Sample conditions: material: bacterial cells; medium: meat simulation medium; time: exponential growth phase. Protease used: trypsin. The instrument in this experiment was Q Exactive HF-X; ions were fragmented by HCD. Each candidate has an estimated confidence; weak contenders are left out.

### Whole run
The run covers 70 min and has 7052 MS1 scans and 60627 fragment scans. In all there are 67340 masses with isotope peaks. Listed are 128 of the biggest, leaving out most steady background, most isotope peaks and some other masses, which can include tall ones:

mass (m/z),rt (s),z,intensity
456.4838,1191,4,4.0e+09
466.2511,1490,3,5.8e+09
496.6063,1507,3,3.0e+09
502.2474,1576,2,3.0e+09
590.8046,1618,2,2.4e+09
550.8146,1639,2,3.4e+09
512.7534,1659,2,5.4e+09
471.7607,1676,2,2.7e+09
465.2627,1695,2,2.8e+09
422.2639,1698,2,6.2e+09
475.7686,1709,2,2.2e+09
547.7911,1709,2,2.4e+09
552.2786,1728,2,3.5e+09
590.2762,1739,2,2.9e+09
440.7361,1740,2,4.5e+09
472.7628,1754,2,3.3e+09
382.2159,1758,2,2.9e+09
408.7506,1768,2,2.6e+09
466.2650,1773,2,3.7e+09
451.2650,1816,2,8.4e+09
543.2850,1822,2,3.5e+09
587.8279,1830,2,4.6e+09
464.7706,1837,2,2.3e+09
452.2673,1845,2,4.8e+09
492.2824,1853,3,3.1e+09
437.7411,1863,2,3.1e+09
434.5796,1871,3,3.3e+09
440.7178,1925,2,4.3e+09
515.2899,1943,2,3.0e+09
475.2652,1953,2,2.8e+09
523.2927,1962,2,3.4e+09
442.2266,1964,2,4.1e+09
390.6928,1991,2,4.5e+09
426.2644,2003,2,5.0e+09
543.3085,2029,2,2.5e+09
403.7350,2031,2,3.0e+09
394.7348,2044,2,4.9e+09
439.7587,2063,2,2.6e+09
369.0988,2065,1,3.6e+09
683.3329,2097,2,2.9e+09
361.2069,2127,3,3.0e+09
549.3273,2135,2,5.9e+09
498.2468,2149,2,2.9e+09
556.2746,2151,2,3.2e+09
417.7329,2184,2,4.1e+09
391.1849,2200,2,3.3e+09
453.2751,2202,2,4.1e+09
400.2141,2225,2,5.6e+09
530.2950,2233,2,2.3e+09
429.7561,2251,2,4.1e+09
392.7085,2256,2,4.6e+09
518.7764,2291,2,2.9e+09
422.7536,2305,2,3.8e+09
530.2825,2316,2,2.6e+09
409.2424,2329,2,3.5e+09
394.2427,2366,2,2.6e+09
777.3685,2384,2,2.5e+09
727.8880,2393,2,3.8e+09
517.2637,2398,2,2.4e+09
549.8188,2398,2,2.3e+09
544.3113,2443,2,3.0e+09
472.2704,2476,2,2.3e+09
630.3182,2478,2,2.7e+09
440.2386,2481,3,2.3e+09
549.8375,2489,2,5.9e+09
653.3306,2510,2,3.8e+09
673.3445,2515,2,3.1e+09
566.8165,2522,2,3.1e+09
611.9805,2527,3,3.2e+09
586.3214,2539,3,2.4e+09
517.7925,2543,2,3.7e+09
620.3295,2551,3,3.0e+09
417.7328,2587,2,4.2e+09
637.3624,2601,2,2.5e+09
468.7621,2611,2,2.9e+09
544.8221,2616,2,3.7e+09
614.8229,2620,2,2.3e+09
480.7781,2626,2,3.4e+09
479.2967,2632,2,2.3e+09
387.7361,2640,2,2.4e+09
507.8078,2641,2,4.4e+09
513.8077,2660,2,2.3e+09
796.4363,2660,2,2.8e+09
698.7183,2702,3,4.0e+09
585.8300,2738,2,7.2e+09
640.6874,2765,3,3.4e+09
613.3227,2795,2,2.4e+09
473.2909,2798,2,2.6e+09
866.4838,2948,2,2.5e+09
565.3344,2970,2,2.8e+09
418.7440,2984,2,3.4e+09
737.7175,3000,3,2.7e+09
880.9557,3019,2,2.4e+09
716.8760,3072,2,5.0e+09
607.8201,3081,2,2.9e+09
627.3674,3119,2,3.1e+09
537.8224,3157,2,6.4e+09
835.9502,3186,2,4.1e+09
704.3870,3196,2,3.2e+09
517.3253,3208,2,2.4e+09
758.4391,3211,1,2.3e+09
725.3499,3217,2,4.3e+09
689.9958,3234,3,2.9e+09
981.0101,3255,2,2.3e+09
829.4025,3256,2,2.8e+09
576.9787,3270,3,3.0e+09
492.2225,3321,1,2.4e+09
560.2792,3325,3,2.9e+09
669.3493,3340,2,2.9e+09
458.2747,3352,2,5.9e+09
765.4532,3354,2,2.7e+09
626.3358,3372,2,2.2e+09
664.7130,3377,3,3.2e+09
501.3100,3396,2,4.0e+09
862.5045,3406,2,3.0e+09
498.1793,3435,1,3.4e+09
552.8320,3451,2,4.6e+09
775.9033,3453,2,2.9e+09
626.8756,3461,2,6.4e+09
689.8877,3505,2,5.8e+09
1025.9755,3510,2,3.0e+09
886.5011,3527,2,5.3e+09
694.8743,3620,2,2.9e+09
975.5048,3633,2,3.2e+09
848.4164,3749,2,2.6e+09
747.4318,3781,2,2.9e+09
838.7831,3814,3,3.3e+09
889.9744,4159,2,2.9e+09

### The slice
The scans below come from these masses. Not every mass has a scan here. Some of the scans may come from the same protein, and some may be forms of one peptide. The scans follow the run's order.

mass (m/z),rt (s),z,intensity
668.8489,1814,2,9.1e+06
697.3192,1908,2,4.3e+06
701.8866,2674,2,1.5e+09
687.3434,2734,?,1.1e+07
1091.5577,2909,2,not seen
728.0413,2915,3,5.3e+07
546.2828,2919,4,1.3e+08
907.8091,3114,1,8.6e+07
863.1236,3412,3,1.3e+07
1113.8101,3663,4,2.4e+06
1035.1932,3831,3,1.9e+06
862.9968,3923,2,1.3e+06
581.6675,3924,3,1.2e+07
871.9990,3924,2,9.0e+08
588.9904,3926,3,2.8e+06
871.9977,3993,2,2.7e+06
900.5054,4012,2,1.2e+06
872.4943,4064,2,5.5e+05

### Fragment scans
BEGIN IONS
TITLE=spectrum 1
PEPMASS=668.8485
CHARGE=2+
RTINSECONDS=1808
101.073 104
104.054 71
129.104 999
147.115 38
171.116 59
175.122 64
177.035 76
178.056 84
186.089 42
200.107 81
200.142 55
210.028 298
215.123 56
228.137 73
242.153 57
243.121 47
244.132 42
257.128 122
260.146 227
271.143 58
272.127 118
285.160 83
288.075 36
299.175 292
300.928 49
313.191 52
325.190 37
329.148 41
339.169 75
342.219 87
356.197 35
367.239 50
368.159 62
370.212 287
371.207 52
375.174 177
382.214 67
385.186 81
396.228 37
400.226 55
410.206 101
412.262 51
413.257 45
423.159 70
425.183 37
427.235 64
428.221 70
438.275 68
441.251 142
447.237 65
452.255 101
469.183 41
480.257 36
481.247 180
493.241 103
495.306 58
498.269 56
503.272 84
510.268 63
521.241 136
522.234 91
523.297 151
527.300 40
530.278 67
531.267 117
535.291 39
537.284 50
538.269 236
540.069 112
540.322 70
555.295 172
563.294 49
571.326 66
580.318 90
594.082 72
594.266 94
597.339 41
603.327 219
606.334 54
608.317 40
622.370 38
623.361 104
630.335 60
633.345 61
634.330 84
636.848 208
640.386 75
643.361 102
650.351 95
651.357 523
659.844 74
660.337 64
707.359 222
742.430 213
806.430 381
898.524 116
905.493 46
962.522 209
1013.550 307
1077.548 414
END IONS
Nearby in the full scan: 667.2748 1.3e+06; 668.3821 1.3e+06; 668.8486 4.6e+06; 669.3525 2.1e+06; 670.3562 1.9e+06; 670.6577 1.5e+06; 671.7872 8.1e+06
What each peak is: 104.05 imm(M), 175.12 y1, 243.12 b2-NH3, 260.15 b2, 272.13 internal DGV, 375.17 b3, 400.23 internal KDGV, 447.24 y4, 503.27 a5, 530.28 y10-H2O(2+), 531.27 b5, 538.27 b10(2+), 571.33 y11-CH4SO(2+), 603.33 y11(2+), 630.34 b6, 636.85 prec-CH4SO(2+), 643.36 y6-CH4SO, 659.84 prec-H2O(2+), 660.34 prec-NH3(2+), 707.36 y6, 742.43 y7-CH4SO, 806.43 y7, 898.52 y9-CH4SO, 905.49 y8, 962.52 y9, 1013.55 y10-CH4SO, 1077.55 y10
What it could be:
1. MKDGVVIM(ox)NASR (0.99)

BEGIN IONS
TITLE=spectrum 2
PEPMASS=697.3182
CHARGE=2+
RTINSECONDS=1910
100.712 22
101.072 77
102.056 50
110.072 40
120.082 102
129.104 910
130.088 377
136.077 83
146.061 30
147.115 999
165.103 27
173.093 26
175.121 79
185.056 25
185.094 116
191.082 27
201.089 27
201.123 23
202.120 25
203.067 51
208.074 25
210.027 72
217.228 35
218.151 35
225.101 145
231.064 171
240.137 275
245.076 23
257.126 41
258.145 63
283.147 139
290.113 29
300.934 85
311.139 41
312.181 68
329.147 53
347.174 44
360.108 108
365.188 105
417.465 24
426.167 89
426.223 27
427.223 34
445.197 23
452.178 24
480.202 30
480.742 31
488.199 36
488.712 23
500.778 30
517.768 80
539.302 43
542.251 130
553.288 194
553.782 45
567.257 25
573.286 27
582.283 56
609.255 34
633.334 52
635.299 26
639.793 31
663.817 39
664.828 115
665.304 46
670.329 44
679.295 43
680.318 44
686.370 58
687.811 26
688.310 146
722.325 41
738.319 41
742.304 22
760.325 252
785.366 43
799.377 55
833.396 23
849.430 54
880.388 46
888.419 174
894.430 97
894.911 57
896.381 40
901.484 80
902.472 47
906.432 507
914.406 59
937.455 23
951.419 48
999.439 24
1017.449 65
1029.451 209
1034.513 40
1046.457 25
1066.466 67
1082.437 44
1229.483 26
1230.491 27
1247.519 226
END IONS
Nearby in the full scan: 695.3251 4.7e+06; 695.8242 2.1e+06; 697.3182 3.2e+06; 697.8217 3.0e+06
What each peak is: 102.06 imm(E), 129.10 y1-H2O, 130.09 y1-NH3, 147.12 y1, 185.09 internal PS, 201.12 internal SL, 203.07 a2, 231.06 b2, 240.14 internal EK-H2O, 245.08 internal DE, 258.15 internal EK, 347.17 y2-H2O, 360.11 b3, 365.19 y2, 427.22 internal PSLE, 445.20 y7-NH3(2+), 480.20 y3, 488.20 b4, 517.77 y8(2+), 542.25 internal PSLED, 573.29 y9-H2O(2+), 582.28 y9(2+), 609.26 y4, 639.79 y10(2+), 688.31 prec-H2O(2+), 722.33 y5, 760.33 internal PSLEDW(diox), 785.37 b7, 888.42 y7-H2O, 906.43 y7, 914.41 b8, 1029.45 b9, 1034.51 y8, 1229.48 b10-H2O, 1230.49 b10-NH3, 1247.52 b10
What it could be:
1. DDEKPSLEDW(diox)K (0.90)

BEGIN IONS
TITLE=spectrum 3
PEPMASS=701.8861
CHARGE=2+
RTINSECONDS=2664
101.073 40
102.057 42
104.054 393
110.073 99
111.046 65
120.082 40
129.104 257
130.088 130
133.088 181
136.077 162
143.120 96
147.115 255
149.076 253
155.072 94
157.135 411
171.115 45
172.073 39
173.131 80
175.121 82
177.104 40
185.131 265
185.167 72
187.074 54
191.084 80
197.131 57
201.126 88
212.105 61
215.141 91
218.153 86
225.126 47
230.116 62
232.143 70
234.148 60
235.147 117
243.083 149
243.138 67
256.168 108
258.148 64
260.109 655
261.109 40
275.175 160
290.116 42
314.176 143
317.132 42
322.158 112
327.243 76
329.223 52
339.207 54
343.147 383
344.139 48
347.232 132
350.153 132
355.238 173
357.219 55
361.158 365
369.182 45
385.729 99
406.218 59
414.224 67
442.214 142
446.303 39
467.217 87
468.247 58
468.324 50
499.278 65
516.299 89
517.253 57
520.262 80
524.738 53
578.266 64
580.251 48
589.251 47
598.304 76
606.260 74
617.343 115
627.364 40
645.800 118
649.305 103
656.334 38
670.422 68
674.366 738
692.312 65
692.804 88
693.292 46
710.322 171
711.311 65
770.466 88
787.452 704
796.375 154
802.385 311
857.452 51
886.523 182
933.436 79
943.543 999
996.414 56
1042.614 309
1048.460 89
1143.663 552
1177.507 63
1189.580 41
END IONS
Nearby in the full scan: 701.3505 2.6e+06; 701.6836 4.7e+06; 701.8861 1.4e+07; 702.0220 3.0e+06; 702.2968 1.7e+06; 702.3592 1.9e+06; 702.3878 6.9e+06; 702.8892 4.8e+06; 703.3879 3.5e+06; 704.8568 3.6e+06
What each peak is: 101.07 imm(Q), 104.05 imm(M), 143.12 internal IG-CO, 171.12 internal IG, 172.07 internal GN, 173.13 internal TV-CO, 175.12 y1, 201.13 internal TV, 212.11 internal QT-H2O, 230.12 internal QT, 232.14 y2, 243.08 b2-NH3, 256.17 internal VGV, 258.15 internal TVG, 260.11 b2, 343.15 b3-H2O, 357.22 internal TVGV, 361.16 b3, 442.21 b4-H2O, 516.30 y5, 517.25 b5, 598.30 b6-H2O, 617.34 y6, 627.36 y13-H2O(2+), 674.37 y7, 787.45 y8, 886.52 y9, 943.54 y10, 1042.61 y11, 1143.66 y12
What it could be:
1. MQTVGVIGTGNIGR (0.99)

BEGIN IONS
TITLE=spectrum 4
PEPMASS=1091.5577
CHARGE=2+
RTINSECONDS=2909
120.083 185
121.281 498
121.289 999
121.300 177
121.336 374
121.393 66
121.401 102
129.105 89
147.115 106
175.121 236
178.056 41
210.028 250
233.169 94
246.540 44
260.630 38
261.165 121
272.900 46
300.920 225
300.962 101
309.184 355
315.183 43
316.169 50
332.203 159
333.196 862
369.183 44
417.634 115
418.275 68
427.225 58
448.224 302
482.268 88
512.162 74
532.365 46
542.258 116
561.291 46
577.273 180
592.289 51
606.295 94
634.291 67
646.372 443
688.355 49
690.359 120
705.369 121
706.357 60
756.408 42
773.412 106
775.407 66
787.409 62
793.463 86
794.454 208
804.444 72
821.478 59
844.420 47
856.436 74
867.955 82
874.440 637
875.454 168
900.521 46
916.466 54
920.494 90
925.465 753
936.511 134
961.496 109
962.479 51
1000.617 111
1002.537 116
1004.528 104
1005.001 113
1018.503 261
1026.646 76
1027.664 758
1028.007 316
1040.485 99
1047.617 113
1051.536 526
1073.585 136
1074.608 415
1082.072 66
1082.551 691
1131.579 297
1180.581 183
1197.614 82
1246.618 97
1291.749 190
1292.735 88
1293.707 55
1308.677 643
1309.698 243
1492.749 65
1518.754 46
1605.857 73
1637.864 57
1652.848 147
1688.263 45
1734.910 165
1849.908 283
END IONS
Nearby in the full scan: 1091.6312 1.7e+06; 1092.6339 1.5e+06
What each peak is: 120.08 imm(F), 129.11 y1-H2O, 147.12 y1, 233.17 a2, 261.17 b2, 315.18 y2-H2O, 316.17 y2-NH3, 332.20 b3, 333.20 y2, 427.23 internal PSLE, 448.22 y3, 577.27 y4, 690.36 y5, 804.44 b7-NH3, 821.48 b7, 844.42 y14(2+), 856.44 y7-H2O, 867.96 b15(2+), 874.44 y7, 916.47 b16-H2O(2+), 925.47 b16(2+), 936.51 b8, 961.50 y16(2+), 1002.54 y8, 1018.50 b17(2+), 1051.54 b9, 1082.55 prec-H2O(2+), 1131.58 y9, 1180.58 b10, 1246.62 y10, 1308.68 b11, 1492.75 b13, 1605.86 b14, 1734.91 b15, 1849.91 b16
What it could be:
1. IFAYGIRDDEKPSLEDWK (0.99)

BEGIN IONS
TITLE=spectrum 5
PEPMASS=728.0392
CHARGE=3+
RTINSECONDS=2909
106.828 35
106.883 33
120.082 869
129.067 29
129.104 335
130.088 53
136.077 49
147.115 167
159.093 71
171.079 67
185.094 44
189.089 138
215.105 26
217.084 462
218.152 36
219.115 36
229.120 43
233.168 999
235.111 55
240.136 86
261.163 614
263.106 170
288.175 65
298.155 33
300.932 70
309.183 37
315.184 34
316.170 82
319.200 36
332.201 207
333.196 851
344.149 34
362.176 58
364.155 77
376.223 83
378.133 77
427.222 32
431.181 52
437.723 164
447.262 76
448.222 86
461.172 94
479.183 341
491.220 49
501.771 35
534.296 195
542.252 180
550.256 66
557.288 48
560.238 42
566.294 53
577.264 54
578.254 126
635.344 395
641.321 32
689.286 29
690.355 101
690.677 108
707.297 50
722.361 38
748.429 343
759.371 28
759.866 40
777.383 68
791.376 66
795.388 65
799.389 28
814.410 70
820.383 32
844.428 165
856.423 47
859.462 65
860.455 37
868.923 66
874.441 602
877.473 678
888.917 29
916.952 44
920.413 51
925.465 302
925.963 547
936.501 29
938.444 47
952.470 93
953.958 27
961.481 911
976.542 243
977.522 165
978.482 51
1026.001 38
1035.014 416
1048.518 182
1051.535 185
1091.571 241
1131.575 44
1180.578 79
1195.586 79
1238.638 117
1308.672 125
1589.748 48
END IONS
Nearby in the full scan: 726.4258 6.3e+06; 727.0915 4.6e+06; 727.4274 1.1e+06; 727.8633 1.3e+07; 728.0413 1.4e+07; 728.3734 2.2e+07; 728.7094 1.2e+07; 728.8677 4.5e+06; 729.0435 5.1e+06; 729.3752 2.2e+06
The same neutral mass as scan 4, at another charge and at about the same time. The peaks in common include scan 4's y2, y3, y4, y5, y7, y9, y14(2+) and y16(2+).
What each peak is: 120.08 imm(F), 129.10 y1-H2O, 130.09 y1-NH3, 136.08 imm(Y), 147.12 y1, 159.09 imm(W), 185.09 internal PS, 219.12 internal FA, 233.17 a2, 235.11 internal AY, 261.16 b2, 315.18 y2-H2O, 316.17 y2-NH3, 332.20 b3, 333.20 y2, 427.22 internal PSLE, 437.72 y7(2+), 448.22 y3, 501.77 y8(2+), 542.25 internal PSLED, 557.29 y9-H2O(2+), 560.24 y4-NH3, 566.29 y9(2+), 577.26 y4, 641.32 y16(3+), 690.36 y5, 722.36 prec-NH3(3+), 759.37 y12(2+), 777.38 y6, 844.43 y14(2+), 856.42 y7-H2O, 874.44 y7, 916.95 b16-NH3(2+), 925.47 b16(2+), 925.96 y15(2+), 936.50 b8, 952.47 y16-H2O(2+), 961.48 y16(2+), 1026.00 y17-H2O(2+), 1035.01 y17(2+), 1051.54 b9, 1131.58 y9, 1180.58 b10, 1308.67 b11
What it could be:
1. IFAYGIRDDEKPSLEDWK (0.99)
Probably mixed in: TDFDVELTSAGTAK, 2+, precursor 727.86. Ions: 217.08 b2, 218.15 y2, 319.20 y3, 364.16 b3, 376.22 y4, 447.26 y5, 479.18 b4, 534.30 y6, 578.25 b5, 635.34 y7, 707.30 b6, 748.43 y8, 820.38 b7, 877.47 y9, 976.54 y10, 1091.57 y11, 1238.64 y12

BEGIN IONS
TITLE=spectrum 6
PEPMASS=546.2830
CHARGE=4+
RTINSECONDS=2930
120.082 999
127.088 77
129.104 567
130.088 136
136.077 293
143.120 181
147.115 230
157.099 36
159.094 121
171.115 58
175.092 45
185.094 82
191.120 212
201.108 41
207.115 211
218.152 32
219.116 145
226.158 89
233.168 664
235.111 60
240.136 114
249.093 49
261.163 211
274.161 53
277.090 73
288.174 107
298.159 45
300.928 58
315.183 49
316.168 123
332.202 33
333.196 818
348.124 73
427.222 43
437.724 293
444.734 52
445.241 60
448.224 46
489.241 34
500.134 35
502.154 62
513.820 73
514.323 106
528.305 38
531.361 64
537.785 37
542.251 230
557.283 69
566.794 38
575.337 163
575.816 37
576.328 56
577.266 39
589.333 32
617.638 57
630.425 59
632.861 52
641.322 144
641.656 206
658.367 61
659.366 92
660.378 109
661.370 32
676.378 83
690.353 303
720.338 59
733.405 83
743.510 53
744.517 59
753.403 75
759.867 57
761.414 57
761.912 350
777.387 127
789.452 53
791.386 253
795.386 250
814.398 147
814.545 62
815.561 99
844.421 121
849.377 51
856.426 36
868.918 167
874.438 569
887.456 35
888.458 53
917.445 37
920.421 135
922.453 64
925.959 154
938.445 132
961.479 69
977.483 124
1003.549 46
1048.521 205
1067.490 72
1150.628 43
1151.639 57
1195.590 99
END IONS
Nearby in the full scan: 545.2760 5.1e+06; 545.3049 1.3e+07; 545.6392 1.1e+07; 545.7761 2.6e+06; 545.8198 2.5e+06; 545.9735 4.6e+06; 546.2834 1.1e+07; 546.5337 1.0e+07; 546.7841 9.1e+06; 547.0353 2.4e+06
Same neutral mass as scan 4, in a different charge state and at about the same time. Shared peaks include scan 4's y1, y2, y3, y4, y5, y7, y14(2+) and y16(2+).
What each peak is: 120.08 imm(F), 129.10 y1-H2O, 130.09 y1-NH3, 136.08 imm(Y), 143.12 internal GI-CO, 147.12 y1, 157.10 internal PS-CO, 159.09 imm(W), 171.12 internal GI, 185.09 internal PS, 191.12 internal FA-CO, 207.12 internal AY-CO, 219.12 internal FA, 226.16 internal KP, 233.17 a2, 235.11 internal AY, 261.16 b2, 315.18 y2-H2O, 316.17 y2-NH3, 332.20 b3, 333.20 y2, 427.22 internal PSLE, 437.72 y7(2+), 448.22 y3, 542.25 internal PSLED, 557.28 y9-H2O(2+), 577.27 y4, 617.64 y15(3+), 641.32 y16(3+), 641.66 y16(3+) isotope, 690.35 y5, 777.39 y6, 844.42 y14(2+), 856.43 y7-H2O, 874.44 y7, 917.45 y15-NH3(2+), 925.96 y15(2+), 961.48 y16(2+)
What it could be:
1. IFAYGIRDDEKPSLEDWK (0.99)
Probably mixed in: M(ox)EALVLTGIK, 2+, precursor 545.82. Ions: 277.09 b2, 348.12 b3, 630.43 y6, 743.51 y7, 814.55 y8

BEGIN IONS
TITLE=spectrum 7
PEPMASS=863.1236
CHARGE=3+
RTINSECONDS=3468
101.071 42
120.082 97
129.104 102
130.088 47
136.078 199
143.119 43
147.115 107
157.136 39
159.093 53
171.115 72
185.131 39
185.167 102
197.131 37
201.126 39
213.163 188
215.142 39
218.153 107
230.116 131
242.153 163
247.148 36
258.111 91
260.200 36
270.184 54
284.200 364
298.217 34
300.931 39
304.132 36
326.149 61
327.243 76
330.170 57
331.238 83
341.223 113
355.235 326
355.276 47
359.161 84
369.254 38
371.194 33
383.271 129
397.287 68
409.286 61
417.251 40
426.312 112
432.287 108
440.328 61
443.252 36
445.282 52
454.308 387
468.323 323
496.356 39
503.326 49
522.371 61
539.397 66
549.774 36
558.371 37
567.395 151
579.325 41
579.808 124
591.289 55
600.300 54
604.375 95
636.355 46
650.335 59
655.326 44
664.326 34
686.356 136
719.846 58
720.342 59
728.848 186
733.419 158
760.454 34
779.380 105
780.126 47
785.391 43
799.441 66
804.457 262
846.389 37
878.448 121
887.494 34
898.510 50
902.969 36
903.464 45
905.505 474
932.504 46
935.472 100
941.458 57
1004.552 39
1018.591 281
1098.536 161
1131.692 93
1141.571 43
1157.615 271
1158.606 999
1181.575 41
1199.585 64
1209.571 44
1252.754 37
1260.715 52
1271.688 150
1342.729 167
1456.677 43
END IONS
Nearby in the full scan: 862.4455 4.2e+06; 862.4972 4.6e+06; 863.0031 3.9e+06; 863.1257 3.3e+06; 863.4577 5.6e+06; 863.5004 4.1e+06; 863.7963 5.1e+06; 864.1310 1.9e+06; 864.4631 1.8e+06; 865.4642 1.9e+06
What each peak is: 101.07 imm(Q), 129.10 y1-H2O, 130.09 y1-NH3, 136.08 imm(Y), 147.12 y1, 201.13 y2-NH3, 218.15 y2, 326.15 b3, 331.24 y3, 359.16 internal TQE, 432.29 y4, 503.33 y5, 549.77 b10(2+), 591.29 b11-H2O(2+), 600.30 b11(2+), 604.38 y6, 650.34 b6, 655.33 b12-H2O(2+), 664.33 b12(2+), 719.85 b13-H2O(2+), 720.34 b13-NH3(2+), 728.85 b13(2+), 733.42 y7, 779.38 b7, 785.39 b14(2+), 804.46 y8, 878.45 b8, 887.49 y9-H2O, 905.51 y9, 935.47 b9, 1018.59 y10, 1098.54 b10, 1181.58 b11-H2O, 1199.59 b11, 1260.72 y12, 1456.68 b13
What it could be:
1. STHPNIEVGYTQELLTAETATLAK (0.99)
Probably mixed in: LVAVALPQGDMALNIAK, 2+, precursor 862.50. Ions: 213.16 b2, 284.20 b3, 383.27 b4, 445.28 y4, 454.31 b5, 558.37 y5, 567.40 b6, 760.45 y7, 932.50 y9, 1157.62 y11

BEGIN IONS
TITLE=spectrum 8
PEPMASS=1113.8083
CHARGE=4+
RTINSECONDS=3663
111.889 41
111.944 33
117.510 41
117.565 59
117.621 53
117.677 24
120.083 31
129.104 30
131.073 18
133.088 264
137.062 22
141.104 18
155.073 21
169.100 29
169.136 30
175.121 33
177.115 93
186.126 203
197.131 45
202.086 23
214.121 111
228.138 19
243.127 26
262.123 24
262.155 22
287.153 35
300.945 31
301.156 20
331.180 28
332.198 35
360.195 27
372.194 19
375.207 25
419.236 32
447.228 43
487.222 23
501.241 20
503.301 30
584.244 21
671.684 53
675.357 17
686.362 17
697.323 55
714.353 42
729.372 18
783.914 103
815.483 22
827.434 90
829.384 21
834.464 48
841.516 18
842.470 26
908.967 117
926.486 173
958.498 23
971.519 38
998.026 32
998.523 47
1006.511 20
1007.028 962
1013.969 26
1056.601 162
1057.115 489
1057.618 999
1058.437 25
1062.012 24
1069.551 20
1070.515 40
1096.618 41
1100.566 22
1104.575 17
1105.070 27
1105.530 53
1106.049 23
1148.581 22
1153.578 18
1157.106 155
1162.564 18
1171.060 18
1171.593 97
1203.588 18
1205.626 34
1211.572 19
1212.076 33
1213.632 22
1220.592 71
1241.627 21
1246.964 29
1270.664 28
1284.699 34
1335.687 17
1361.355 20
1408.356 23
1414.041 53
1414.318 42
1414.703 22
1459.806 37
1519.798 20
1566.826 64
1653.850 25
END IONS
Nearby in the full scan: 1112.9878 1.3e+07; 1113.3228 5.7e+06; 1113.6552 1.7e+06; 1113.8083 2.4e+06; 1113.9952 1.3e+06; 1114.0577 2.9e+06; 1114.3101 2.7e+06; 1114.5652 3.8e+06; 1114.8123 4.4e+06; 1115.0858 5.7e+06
What each peak is: 120.08 imm(F), 169.14 internal VP-CO, 175.12 y1, 186.13 a2, 197.13 internal VP, 202.09 internal SN, 214.12 b2, 228.14 internal NI, 262.12 internal FN, 262.16 y2, 301.16 internal SNV, 360.20 internal PVY, 372.19 b4, 375.21 internal FNI, 447.23 internal PVYS, 487.22 b5, 503.30 y4, 584.24 b6-NH3, 671.68 y18(3+), 697.32 b7-NH3, 714.35 b7, 783.91 y14(2+), 827.43 y15(2+), 829.38 b8, 834.46 y7, 908.97 y16(2+), 958.50 y17(2+), 971.52 y8, 998.03 y18-H2O(2+), 998.52 y18-NH3(2+), 1007.03 y18(2+), 1013.97 b18(2+), 1062.01 b19-NH3(2+), 1070.52 b19(2+), 1100.57 y9, 1104.58 y20-H2O(2+), 1105.07 y20-NH3(2+), 1105.53 b20-NH3(2+), 1148.58 y21-NH3(2+), 1153.58 y10-H2O, 1157.11 y21(2+), 1171.06 b21(2+), 1171.59 y10, 1211.57 b22-H2O(2+), 1212.08 b22-NH3(2+), 1213.63 y22(2+), 1220.59 b22(2+), 1246.96 y33(3+), 1270.66 y23(2+), 1284.70 y11, 1335.69 y24-NH3(2+), 1566.83 y14, 1653.85 y15
What it could be:
1. NVGTDNIDFEAAKEFNFNISNVPVYSPNAIAEHSMIQLSR (0.99)

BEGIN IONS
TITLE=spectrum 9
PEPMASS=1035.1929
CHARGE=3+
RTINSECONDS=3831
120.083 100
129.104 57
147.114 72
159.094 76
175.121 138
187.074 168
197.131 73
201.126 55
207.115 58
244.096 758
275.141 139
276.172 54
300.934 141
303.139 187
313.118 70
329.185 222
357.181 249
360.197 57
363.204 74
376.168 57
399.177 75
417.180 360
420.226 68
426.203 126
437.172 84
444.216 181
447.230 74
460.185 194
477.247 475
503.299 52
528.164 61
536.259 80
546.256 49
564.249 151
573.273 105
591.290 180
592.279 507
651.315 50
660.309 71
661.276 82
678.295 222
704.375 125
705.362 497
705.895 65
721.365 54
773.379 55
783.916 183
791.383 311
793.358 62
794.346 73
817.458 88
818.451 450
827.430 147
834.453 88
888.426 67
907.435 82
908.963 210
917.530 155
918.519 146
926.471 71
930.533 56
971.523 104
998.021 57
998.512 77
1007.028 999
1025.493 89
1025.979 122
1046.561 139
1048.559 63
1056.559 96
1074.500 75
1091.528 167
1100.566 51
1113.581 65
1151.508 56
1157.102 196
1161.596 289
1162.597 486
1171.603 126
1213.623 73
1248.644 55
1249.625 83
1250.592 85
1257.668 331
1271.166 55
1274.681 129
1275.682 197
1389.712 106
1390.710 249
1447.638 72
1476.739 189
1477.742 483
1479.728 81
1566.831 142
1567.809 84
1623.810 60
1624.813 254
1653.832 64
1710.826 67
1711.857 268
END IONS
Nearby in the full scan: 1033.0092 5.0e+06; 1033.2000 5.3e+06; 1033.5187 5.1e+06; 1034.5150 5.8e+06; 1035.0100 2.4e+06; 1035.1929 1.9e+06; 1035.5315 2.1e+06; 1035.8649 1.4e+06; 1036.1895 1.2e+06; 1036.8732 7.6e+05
Relative to scan 8, this peptide measures about 1348.65 Da lighter. Shared peaks include scan 8's y9, y10, y14, y14(2+), y15(2+), y16(2+), y18(2+) and y21(2+).
What each peak is: 120.08 imm(F), 175.12 y1, 275.14 a2, 303.14 b2, 329.19 internal QLS, 360.20 internal PVY, 376.17 internal NFN, 399.18 b3-H2O, 417.18 b3, 447.23 internal PVYS, 503.30 y4, 536.26 a4, 564.25 b4, 661.28 b5-NH3, 678.30 b5, 773.38 b6-H2O, 783.92 y14(2+), 791.38 b6, 827.43 y15(2+), 834.45 y7, 908.96 y16(2+), 971.52 y8, 998.02 y18-H2O(2+), 998.51 y18-NH3(2+), 1007.03 y18(2+), 1056.56 y19(2+), 1074.50 b9-NH3, 1091.53 b9, 1100.57 y9, 1113.58 y20(2+), 1157.10 y21(2+), 1171.60 y10, 1566.83 y14
What it could be:
1. (+26)-EFNFNISNVPVYSPNAIAEHSMIQLSR (0.90)

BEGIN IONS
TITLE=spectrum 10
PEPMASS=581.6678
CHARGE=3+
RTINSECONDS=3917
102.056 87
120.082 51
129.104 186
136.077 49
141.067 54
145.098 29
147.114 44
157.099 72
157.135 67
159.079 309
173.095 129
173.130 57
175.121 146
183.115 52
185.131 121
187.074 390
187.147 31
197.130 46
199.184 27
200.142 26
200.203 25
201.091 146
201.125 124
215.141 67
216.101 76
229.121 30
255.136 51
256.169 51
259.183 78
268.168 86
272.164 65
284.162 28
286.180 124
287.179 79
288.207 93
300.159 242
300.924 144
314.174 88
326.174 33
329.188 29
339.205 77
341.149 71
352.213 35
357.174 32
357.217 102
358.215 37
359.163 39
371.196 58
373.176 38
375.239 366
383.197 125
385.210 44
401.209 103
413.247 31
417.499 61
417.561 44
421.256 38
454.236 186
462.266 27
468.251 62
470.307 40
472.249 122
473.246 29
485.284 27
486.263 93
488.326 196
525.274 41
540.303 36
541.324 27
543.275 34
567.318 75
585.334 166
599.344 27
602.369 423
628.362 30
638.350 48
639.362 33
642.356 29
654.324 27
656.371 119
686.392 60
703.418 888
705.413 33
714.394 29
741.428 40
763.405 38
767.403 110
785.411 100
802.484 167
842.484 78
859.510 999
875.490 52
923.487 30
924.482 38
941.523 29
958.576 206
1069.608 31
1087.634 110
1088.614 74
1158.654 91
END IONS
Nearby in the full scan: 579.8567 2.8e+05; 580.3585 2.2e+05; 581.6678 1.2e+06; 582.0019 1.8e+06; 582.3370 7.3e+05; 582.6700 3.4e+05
What each peak is: 102.06 imm(E), 129.10 internal VG-CO, 145.10 internal TA-CO, 157.10 internal VG, 157.14 internal AL-CO, 159.08 a2, 173.10 internal TA, 173.13 internal VT-CO, 175.12 y1, 183.12 internal VT-H2O, 185.13 internal AL, 187.07 b2, 187.15 internal LT-CO, 197.13 internal LT-H2O, 201.09 internal AE, 201.13 internal VT, 215.14 internal LT, 216.10 internal TN, 229.12 internal EV, 256.17 internal ALA, 268.17 internal ALT-H2O, 272.16 a3, 286.18 internal ALT, 288.21 y2, 300.16 b3, 314.17 internal LAE, 329.19 internal TNL, 352.21 y6(2+), 357.22 internal ALTA, 358.22 y3-NH3, 375.24 y3, 383.20 b4-H2O, 385.21 internal ALAE, 401.21 b4, 413.25 internal LAEV, 421.26 y8-H2O(2+), 454.24 b5-H2O, 472.25 b5, 488.33 y4, 567.32 b6-H2O, 585.33 b6, 602.37 y5, 656.37 b7, 686.39 y6-NH3, 703.42 y6, 767.40 b8-H2O, 785.41 b8, 802.48 y7, 842.48 y8-NH3, 859.51 y8, 923.49 b10-H2O, 958.58 y9, 1069.61 y10-H2O, 1087.63 y10, 1158.65 y11
What it could be:
1. DALTALAEVGVTNLSLR (0.99)

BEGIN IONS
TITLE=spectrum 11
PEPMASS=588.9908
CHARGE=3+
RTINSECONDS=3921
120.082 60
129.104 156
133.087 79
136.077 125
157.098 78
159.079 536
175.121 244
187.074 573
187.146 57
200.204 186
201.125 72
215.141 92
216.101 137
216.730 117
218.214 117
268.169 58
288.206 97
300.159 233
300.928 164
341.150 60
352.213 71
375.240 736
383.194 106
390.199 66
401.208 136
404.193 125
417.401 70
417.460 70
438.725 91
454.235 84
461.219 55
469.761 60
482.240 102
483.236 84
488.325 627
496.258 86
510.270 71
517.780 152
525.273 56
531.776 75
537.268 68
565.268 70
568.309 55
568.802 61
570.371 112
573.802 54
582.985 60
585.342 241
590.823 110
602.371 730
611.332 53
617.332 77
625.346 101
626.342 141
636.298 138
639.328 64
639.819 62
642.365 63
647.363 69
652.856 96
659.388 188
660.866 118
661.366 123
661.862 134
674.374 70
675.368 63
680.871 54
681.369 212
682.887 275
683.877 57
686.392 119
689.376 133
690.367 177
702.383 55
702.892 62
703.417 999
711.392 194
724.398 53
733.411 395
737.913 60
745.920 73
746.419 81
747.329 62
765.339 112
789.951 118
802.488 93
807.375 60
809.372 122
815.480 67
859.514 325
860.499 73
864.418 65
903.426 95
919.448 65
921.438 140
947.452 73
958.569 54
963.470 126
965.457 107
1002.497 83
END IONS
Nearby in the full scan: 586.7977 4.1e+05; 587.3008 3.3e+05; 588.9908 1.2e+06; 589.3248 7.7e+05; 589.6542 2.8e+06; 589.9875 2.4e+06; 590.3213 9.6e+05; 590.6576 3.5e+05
Relative to scan 10, this peptide measures about 21.97 Da heavier. Shared peaks include that scan's y3, y4, y5, y6, y6(2+), y7, y8 and y9.
What each peak is: 129.10 internal VG-CO, 157.10 internal VG, 159.08 a2, 175.12 y1, 187.07 b2, 187.15 internal LT-CO, 201.13 internal VT, 215.14 internal LT, 216.10 internal TN, 288.21 y2, 300.16 b3, 352.21 y6(2+), 375.24 y3, 383.19 b4-H2O, 401.21 b4, 454.24 b5-H2O, 488.33 y4, 582.99 prec-H2O(3+), 585.34 y5-NH3, 590.82 y11(2+), 602.37 y5, 647.36 y12(2+), 674.37 y13-NH3(2+), 682.89 y13(2+), 686.39 y6-NH3, 703.42 y6, 724.40 y14-H2O(2+), 733.41 y14(2+), 789.95 y15(2+), 802.49 y7, 859.51 y8, 958.57 y9
What it could be:
1. DALTALAEVGVTNLSLR with a sodium ion in place of a proton (+21.982 Da); the site is not settled (0.90)

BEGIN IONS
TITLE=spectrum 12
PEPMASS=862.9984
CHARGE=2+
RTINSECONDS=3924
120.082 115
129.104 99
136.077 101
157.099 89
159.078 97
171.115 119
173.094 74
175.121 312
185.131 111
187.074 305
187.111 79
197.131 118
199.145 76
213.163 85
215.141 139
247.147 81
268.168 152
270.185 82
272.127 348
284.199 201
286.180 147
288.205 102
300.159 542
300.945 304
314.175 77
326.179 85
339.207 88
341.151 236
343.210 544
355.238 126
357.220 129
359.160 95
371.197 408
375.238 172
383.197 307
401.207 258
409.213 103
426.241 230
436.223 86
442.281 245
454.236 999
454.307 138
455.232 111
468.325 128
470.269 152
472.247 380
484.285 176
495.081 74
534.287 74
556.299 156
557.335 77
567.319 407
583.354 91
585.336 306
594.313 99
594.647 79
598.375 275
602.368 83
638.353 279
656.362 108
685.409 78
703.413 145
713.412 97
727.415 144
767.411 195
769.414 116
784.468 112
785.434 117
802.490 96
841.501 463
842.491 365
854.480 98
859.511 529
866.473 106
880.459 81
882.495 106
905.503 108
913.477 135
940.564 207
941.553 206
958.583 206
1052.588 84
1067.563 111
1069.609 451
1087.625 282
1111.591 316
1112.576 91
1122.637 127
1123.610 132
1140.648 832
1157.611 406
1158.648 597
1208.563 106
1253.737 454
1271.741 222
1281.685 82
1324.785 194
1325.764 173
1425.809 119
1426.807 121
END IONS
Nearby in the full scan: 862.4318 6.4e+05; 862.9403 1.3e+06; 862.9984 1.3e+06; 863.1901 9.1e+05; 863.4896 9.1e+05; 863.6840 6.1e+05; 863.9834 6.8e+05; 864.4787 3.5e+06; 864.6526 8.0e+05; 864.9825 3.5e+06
Against scan 10, the neutral mass is about 18.00 Da lighter. Shared peaks include that scan's y1, y2, y3, y5, y6, y7, y8 and y9. Shifted by that mass: that scan's b8 to 767.41, y11 to 1140.65.
What each peak is: 129.10 internal VG-CO, 157.10 internal VG, 159.08 a2, 173.09 internal TA, 175.12 y1, 185.13 internal AL, 187.07 b2, 197.13 internal LT-H2O, 215.14 internal LT, 268.17 internal ALT-H2O, 286.18 internal ALT, 288.21 y2, 300.16 b3, 357.22 internal ALTA, 375.24 y3, 383.20 b4-H2O, 401.21 b4, 454.24 b5-H2O, 472.25 b5, 567.32 b6-H2O, 585.34 y5-NH3, 602.37 y5, 638.35 b7-H2O, 656.36 b7, 685.41 y6-H2O, 703.41 y6, 713.41 y14(2+), 767.41 b8, 784.47 y7-H2O, 802.49 y7, 841.50 y8-H2O, 842.49 y8-NH3, 854.48 prec-NH3(2+), 859.51 y8, 866.47 b9, 940.56 y9-H2O, 941.55 y9-NH3, 958.58 y9, 1052.59 y10-NH3, 1069.61 y10, 1122.64 y11-H2O, 1123.61 b12, 1140.65 y11, 1253.74 y12, 1324.79 y13, 1425.81 y14, 1426.81 y14 isotope
What it could be:
1. DALTALAE(-h2o)VGVTNLSLR (0.85)
2. anything else (0.15)

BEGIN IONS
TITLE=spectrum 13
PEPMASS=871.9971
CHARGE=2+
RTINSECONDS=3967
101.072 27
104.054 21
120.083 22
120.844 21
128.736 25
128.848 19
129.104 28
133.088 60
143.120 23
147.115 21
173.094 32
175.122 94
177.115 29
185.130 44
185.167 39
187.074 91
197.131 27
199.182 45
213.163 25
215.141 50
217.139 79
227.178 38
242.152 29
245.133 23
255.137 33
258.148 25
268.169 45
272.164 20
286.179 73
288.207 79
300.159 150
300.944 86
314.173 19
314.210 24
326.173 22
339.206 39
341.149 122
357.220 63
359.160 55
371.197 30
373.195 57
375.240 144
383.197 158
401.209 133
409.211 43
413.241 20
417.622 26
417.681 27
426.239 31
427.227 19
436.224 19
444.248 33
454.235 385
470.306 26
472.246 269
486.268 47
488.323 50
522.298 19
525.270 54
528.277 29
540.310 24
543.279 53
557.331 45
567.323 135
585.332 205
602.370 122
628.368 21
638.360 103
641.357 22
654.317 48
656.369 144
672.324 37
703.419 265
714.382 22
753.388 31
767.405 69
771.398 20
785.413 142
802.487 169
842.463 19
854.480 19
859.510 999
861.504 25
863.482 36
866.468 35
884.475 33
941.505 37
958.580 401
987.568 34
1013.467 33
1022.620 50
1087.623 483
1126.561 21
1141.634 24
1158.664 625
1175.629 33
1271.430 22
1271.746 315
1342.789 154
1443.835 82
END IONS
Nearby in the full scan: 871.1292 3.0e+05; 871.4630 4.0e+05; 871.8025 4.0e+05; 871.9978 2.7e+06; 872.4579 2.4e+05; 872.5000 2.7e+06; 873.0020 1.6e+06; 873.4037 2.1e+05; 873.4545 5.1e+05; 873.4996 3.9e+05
Same neutral mass as scan 10, in a different charge state. The peaks in common include scan 10's y4, y5, y6, y7, y8, y9, y10 and y11.
What each peak is: 173.09 internal TA, 175.12 y1, 185.13 internal AL, 187.07 b2, 197.13 internal LT-H2O, 215.14 internal LT, 258.15 internal GVT, 268.17 internal ALT-H2O, 272.16 a3, 286.18 internal ALT, 288.21 y2, 300.16 b3, 314.17 internal LAE, 314.21 internal LSL, 357.22 internal ALTA, 375.24 y3, 383.20 b4-H2O, 401.21 b4, 444.25 a5, 454.24 b5-H2O, 472.25 b5, 488.32 y4, 567.32 b6-H2O, 585.33 b6, 602.37 y5, 638.36 b7-H2O, 656.37 b7, 703.42 y6, 767.41 b8-H2O, 785.41 b8, 802.49 y7, 859.51 y8, 863.48 prec-NH3(2+), 866.47 b9-H2O, 884.48 b9, 941.51 b10, 958.58 y9, 1087.62 y10, 1141.63 y11-NH3, 1158.66 y11, 1271.75 y12, 1342.79 y13, 1443.84 y14
What it could be:
1. DALTALAEVGVTNLSLR (0.99)

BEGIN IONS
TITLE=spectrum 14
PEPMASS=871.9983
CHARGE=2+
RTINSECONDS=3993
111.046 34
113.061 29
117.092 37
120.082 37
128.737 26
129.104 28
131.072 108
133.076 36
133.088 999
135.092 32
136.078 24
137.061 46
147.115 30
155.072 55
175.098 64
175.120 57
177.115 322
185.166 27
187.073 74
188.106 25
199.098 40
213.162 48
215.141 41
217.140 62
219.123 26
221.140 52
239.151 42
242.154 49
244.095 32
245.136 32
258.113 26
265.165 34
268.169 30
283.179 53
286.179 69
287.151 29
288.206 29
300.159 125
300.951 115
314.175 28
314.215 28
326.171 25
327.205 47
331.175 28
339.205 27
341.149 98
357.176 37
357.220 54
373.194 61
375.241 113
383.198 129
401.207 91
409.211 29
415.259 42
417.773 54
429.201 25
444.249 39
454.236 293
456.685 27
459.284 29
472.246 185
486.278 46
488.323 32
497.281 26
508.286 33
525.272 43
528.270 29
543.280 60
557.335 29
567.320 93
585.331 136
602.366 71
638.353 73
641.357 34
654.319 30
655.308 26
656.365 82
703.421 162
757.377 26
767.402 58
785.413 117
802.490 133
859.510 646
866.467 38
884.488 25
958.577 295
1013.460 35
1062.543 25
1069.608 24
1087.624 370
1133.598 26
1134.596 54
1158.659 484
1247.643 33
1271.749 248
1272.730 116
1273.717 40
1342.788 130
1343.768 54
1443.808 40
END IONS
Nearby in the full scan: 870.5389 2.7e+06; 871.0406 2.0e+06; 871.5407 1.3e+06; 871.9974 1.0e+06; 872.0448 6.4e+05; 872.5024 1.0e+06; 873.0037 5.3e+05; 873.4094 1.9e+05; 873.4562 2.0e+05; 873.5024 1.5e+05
The same neutral mass as scan 10, in a different charge state. The peaks in common include scan 10's y4, y5, y6, y7, y8, y9, y10 and y11.
What each peak is: 175.12 y1, 187.07 b2, 215.14 internal LT, 268.17 internal ALT-H2O, 286.18 internal ALT, 288.21 y2, 300.16 b3, 314.18 internal LAE, 357.22 internal ALTA, 375.24 y3, 383.20 b4-H2O, 401.21 b4, 444.25 a5, 454.24 b5-H2O, 472.25 b5, 488.32 y4, 557.34 a6, 567.32 b6-H2O, 585.33 b6, 602.37 y5, 638.35 b7-H2O, 656.37 b7, 703.42 y6, 767.40 b8-H2O, 785.41 b8, 802.49 y7, 859.51 y8, 866.47 b9-H2O, 884.49 b9, 958.58 y9, 1069.61 y10-H2O, 1087.62 y10, 1158.66 y11, 1271.75 y12, 1342.79 y13
What it could be:
1. DALTALAEVGVTNLSLR (0.99)

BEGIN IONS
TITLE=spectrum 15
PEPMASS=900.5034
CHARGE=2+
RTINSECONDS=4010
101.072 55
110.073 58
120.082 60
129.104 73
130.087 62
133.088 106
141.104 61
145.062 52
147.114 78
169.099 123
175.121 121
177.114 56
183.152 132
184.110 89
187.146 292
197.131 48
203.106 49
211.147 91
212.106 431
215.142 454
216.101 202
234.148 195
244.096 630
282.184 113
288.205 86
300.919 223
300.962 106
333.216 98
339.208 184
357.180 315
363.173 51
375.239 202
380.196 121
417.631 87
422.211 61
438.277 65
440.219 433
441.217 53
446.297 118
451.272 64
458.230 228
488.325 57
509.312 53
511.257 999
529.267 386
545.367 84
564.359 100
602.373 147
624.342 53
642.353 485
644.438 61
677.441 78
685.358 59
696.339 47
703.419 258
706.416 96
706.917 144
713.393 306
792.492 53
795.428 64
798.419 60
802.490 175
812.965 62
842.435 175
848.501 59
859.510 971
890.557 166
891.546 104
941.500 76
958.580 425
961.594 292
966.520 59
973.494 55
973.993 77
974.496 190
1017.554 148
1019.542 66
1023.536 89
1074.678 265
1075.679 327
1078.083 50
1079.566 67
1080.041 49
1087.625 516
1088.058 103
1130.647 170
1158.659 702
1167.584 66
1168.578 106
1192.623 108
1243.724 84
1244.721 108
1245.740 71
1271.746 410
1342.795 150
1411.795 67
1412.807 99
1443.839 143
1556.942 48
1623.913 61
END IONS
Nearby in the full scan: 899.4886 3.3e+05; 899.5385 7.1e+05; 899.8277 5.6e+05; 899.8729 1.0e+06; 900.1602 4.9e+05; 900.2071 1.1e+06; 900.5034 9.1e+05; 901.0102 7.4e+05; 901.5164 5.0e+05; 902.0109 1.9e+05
Against scan 14, this peptide measures about 57.01 Da heavier. Shared peaks include that scan's y6, y7, y8, y9, y10, y11, y12 and y13. Moved by the same mass: that scan's b5 to 529.27, b6 to 642.35, b8 to 842.44, b9 to 941.50.
What each peak is: 145.06 a1, 175.12 y1, 187.15 internal LT-CO, 197.13 internal LT-H2O, 215.14 internal LT, 216.10 a2, 244.10 b2, 288.21 y2, 357.18 b3, 375.24 y3, 440.22 b4-H2O, 458.23 b4, 488.33 y4, 511.26 b5-H2O, 529.27 b5, 602.37 y5, 624.34 b6-H2O, 642.35 b6, 703.42 y6, 713.39 b7, 802.49 y7, 842.44 b8, 859.51 y8, 941.50 b9, 958.58 y9, 1087.63 y10, 1158.66 y11, 1271.75 y12, 1342.80 y13, 1443.84 y14
What it could be:
1. (cam)-DALTALAEVGVTNLSLR (0.70)
2. anything else (0.30)

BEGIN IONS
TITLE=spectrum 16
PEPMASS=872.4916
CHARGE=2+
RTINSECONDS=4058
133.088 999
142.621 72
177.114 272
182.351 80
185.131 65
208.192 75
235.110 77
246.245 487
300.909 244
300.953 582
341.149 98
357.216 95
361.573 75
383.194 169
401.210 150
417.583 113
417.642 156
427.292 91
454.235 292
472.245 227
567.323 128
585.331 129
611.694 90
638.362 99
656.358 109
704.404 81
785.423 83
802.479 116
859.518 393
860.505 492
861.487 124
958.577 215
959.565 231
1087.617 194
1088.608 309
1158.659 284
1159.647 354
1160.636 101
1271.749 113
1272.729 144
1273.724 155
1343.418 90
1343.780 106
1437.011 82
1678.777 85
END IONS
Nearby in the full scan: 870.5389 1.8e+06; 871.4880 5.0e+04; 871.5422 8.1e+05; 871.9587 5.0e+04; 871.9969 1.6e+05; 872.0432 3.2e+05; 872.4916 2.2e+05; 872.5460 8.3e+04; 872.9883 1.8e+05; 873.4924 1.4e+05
Compared with scan 14, this peptide measures about 0.99 Da heavier. The peaks in common include that scan's b4, b5 and b6. Shifted by that mass: scan 14's y6 to 704.40, y9 to 959.57, y10 to 1088.61, y11 to 1159.65, y12 to 1272.73.
What each peak is: 357.22 internal ALTA, 383.19 b4-H2O, 401.21 b4, 454.24 b5-H2O, 472.25 b5, 567.32 b6-H2O, 585.33 b6, 638.36 b7-H2O, 704.40 y6, 959.57 y9, 1088.61 y10, 1159.65 y11, 1272.73 y12, 1273.72 y12 isotope, 1343.78 y13
What it could be:
1. DALTALAEVGVTN(deam)LSLR (0.80)
2. anything else (0.20)

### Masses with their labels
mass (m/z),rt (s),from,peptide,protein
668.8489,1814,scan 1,MKDGVVIM(ox)NASR,D-2-hydroxyacid dehydrogenase (A0AB35FX83)
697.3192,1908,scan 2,DDEKPSLEDW(diox)K,D-2-hydroxyacid dehydrogenase (A0AB35FX83)
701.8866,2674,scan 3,MQTVGVIGTGNIGR,D-2-hydroxyacid dehydrogenase (A0AB35FX83)
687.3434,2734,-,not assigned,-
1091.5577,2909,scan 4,IFAYGIRDDEKPSLEDWK,D-2-hydroxyacid dehydrogenase (A0AB35FX83)
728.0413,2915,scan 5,IFAYGIRDDEKPSLEDWK,D-2-hydroxyacid dehydrogenase (A0AB35FX83)
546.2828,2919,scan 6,IFAYGIRDDEKPSLEDWK,D-2-hydroxyacid dehydrogenase (A0AB35FX83)
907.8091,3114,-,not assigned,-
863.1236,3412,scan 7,STHPNIEVGYTQELLTAETATLAK,D-2-hydroxyacid dehydrogenase (A0AB35FX83)
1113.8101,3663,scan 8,NVGTDNIDFEAAKEFNFNISNVPVYSPNAIAEHSMIQLSR,D-2-hydroxyacid dehydrogenase (A0AB35FX83)
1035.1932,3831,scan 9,(+26)-EFNFNISNVPVYSPNAIAEHSMIQLSR,D-2-hydroxyacid dehydrogenase (A0AB35FX83)
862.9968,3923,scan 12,DALTALAE(-h2o)VGVTNLSLR,D-2-hydroxyacid dehydrogenase (A0AB35FX83)
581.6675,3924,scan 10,DALTALAEVGVTNLSLR,D-2-hydroxyacid dehydrogenase (A0AB35FX83)
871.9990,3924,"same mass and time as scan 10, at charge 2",DALTALAEVGVTNLSLR,D-2-hydroxyacid dehydrogenase (A0AB35FX83)
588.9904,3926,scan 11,DALTALAEVGVTNLSLR with a sodium ion in place of a proton (+21.982 Da) (unlocalised),D-2-hydroxyacid dehydrogenase (A0AB35FX83)
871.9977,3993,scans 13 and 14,DALTALAEVGVTNLSLR,D-2-hydroxyacid dehydrogenase (A0AB35FX83)
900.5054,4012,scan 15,(cam)-DALTALAEVGVTNLSLR (uncertain),"D-2-hydroxyacid dehydrogenase (A0AB35FX83), if the peptide is right"
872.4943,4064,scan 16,DALTALAEVGVTN(deam)LSLR (uncertain),"D-2-hydroxyacid dehydrogenase (A0AB35FX83), if the peptide is right"

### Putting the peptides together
- Scans 1, 2, 3, 4, 5, 6, 7, 8, 9, 10, 11, 12, 13 and 14: 8 peptides of D-2-hydroxyacid dehydrogenase (KII88_01700, A0AB35FX83). These scans cover residues 3-44, 60-116, 145-158 and 224-235 of its 331 residues. Scans 15 and 16 may belong here too.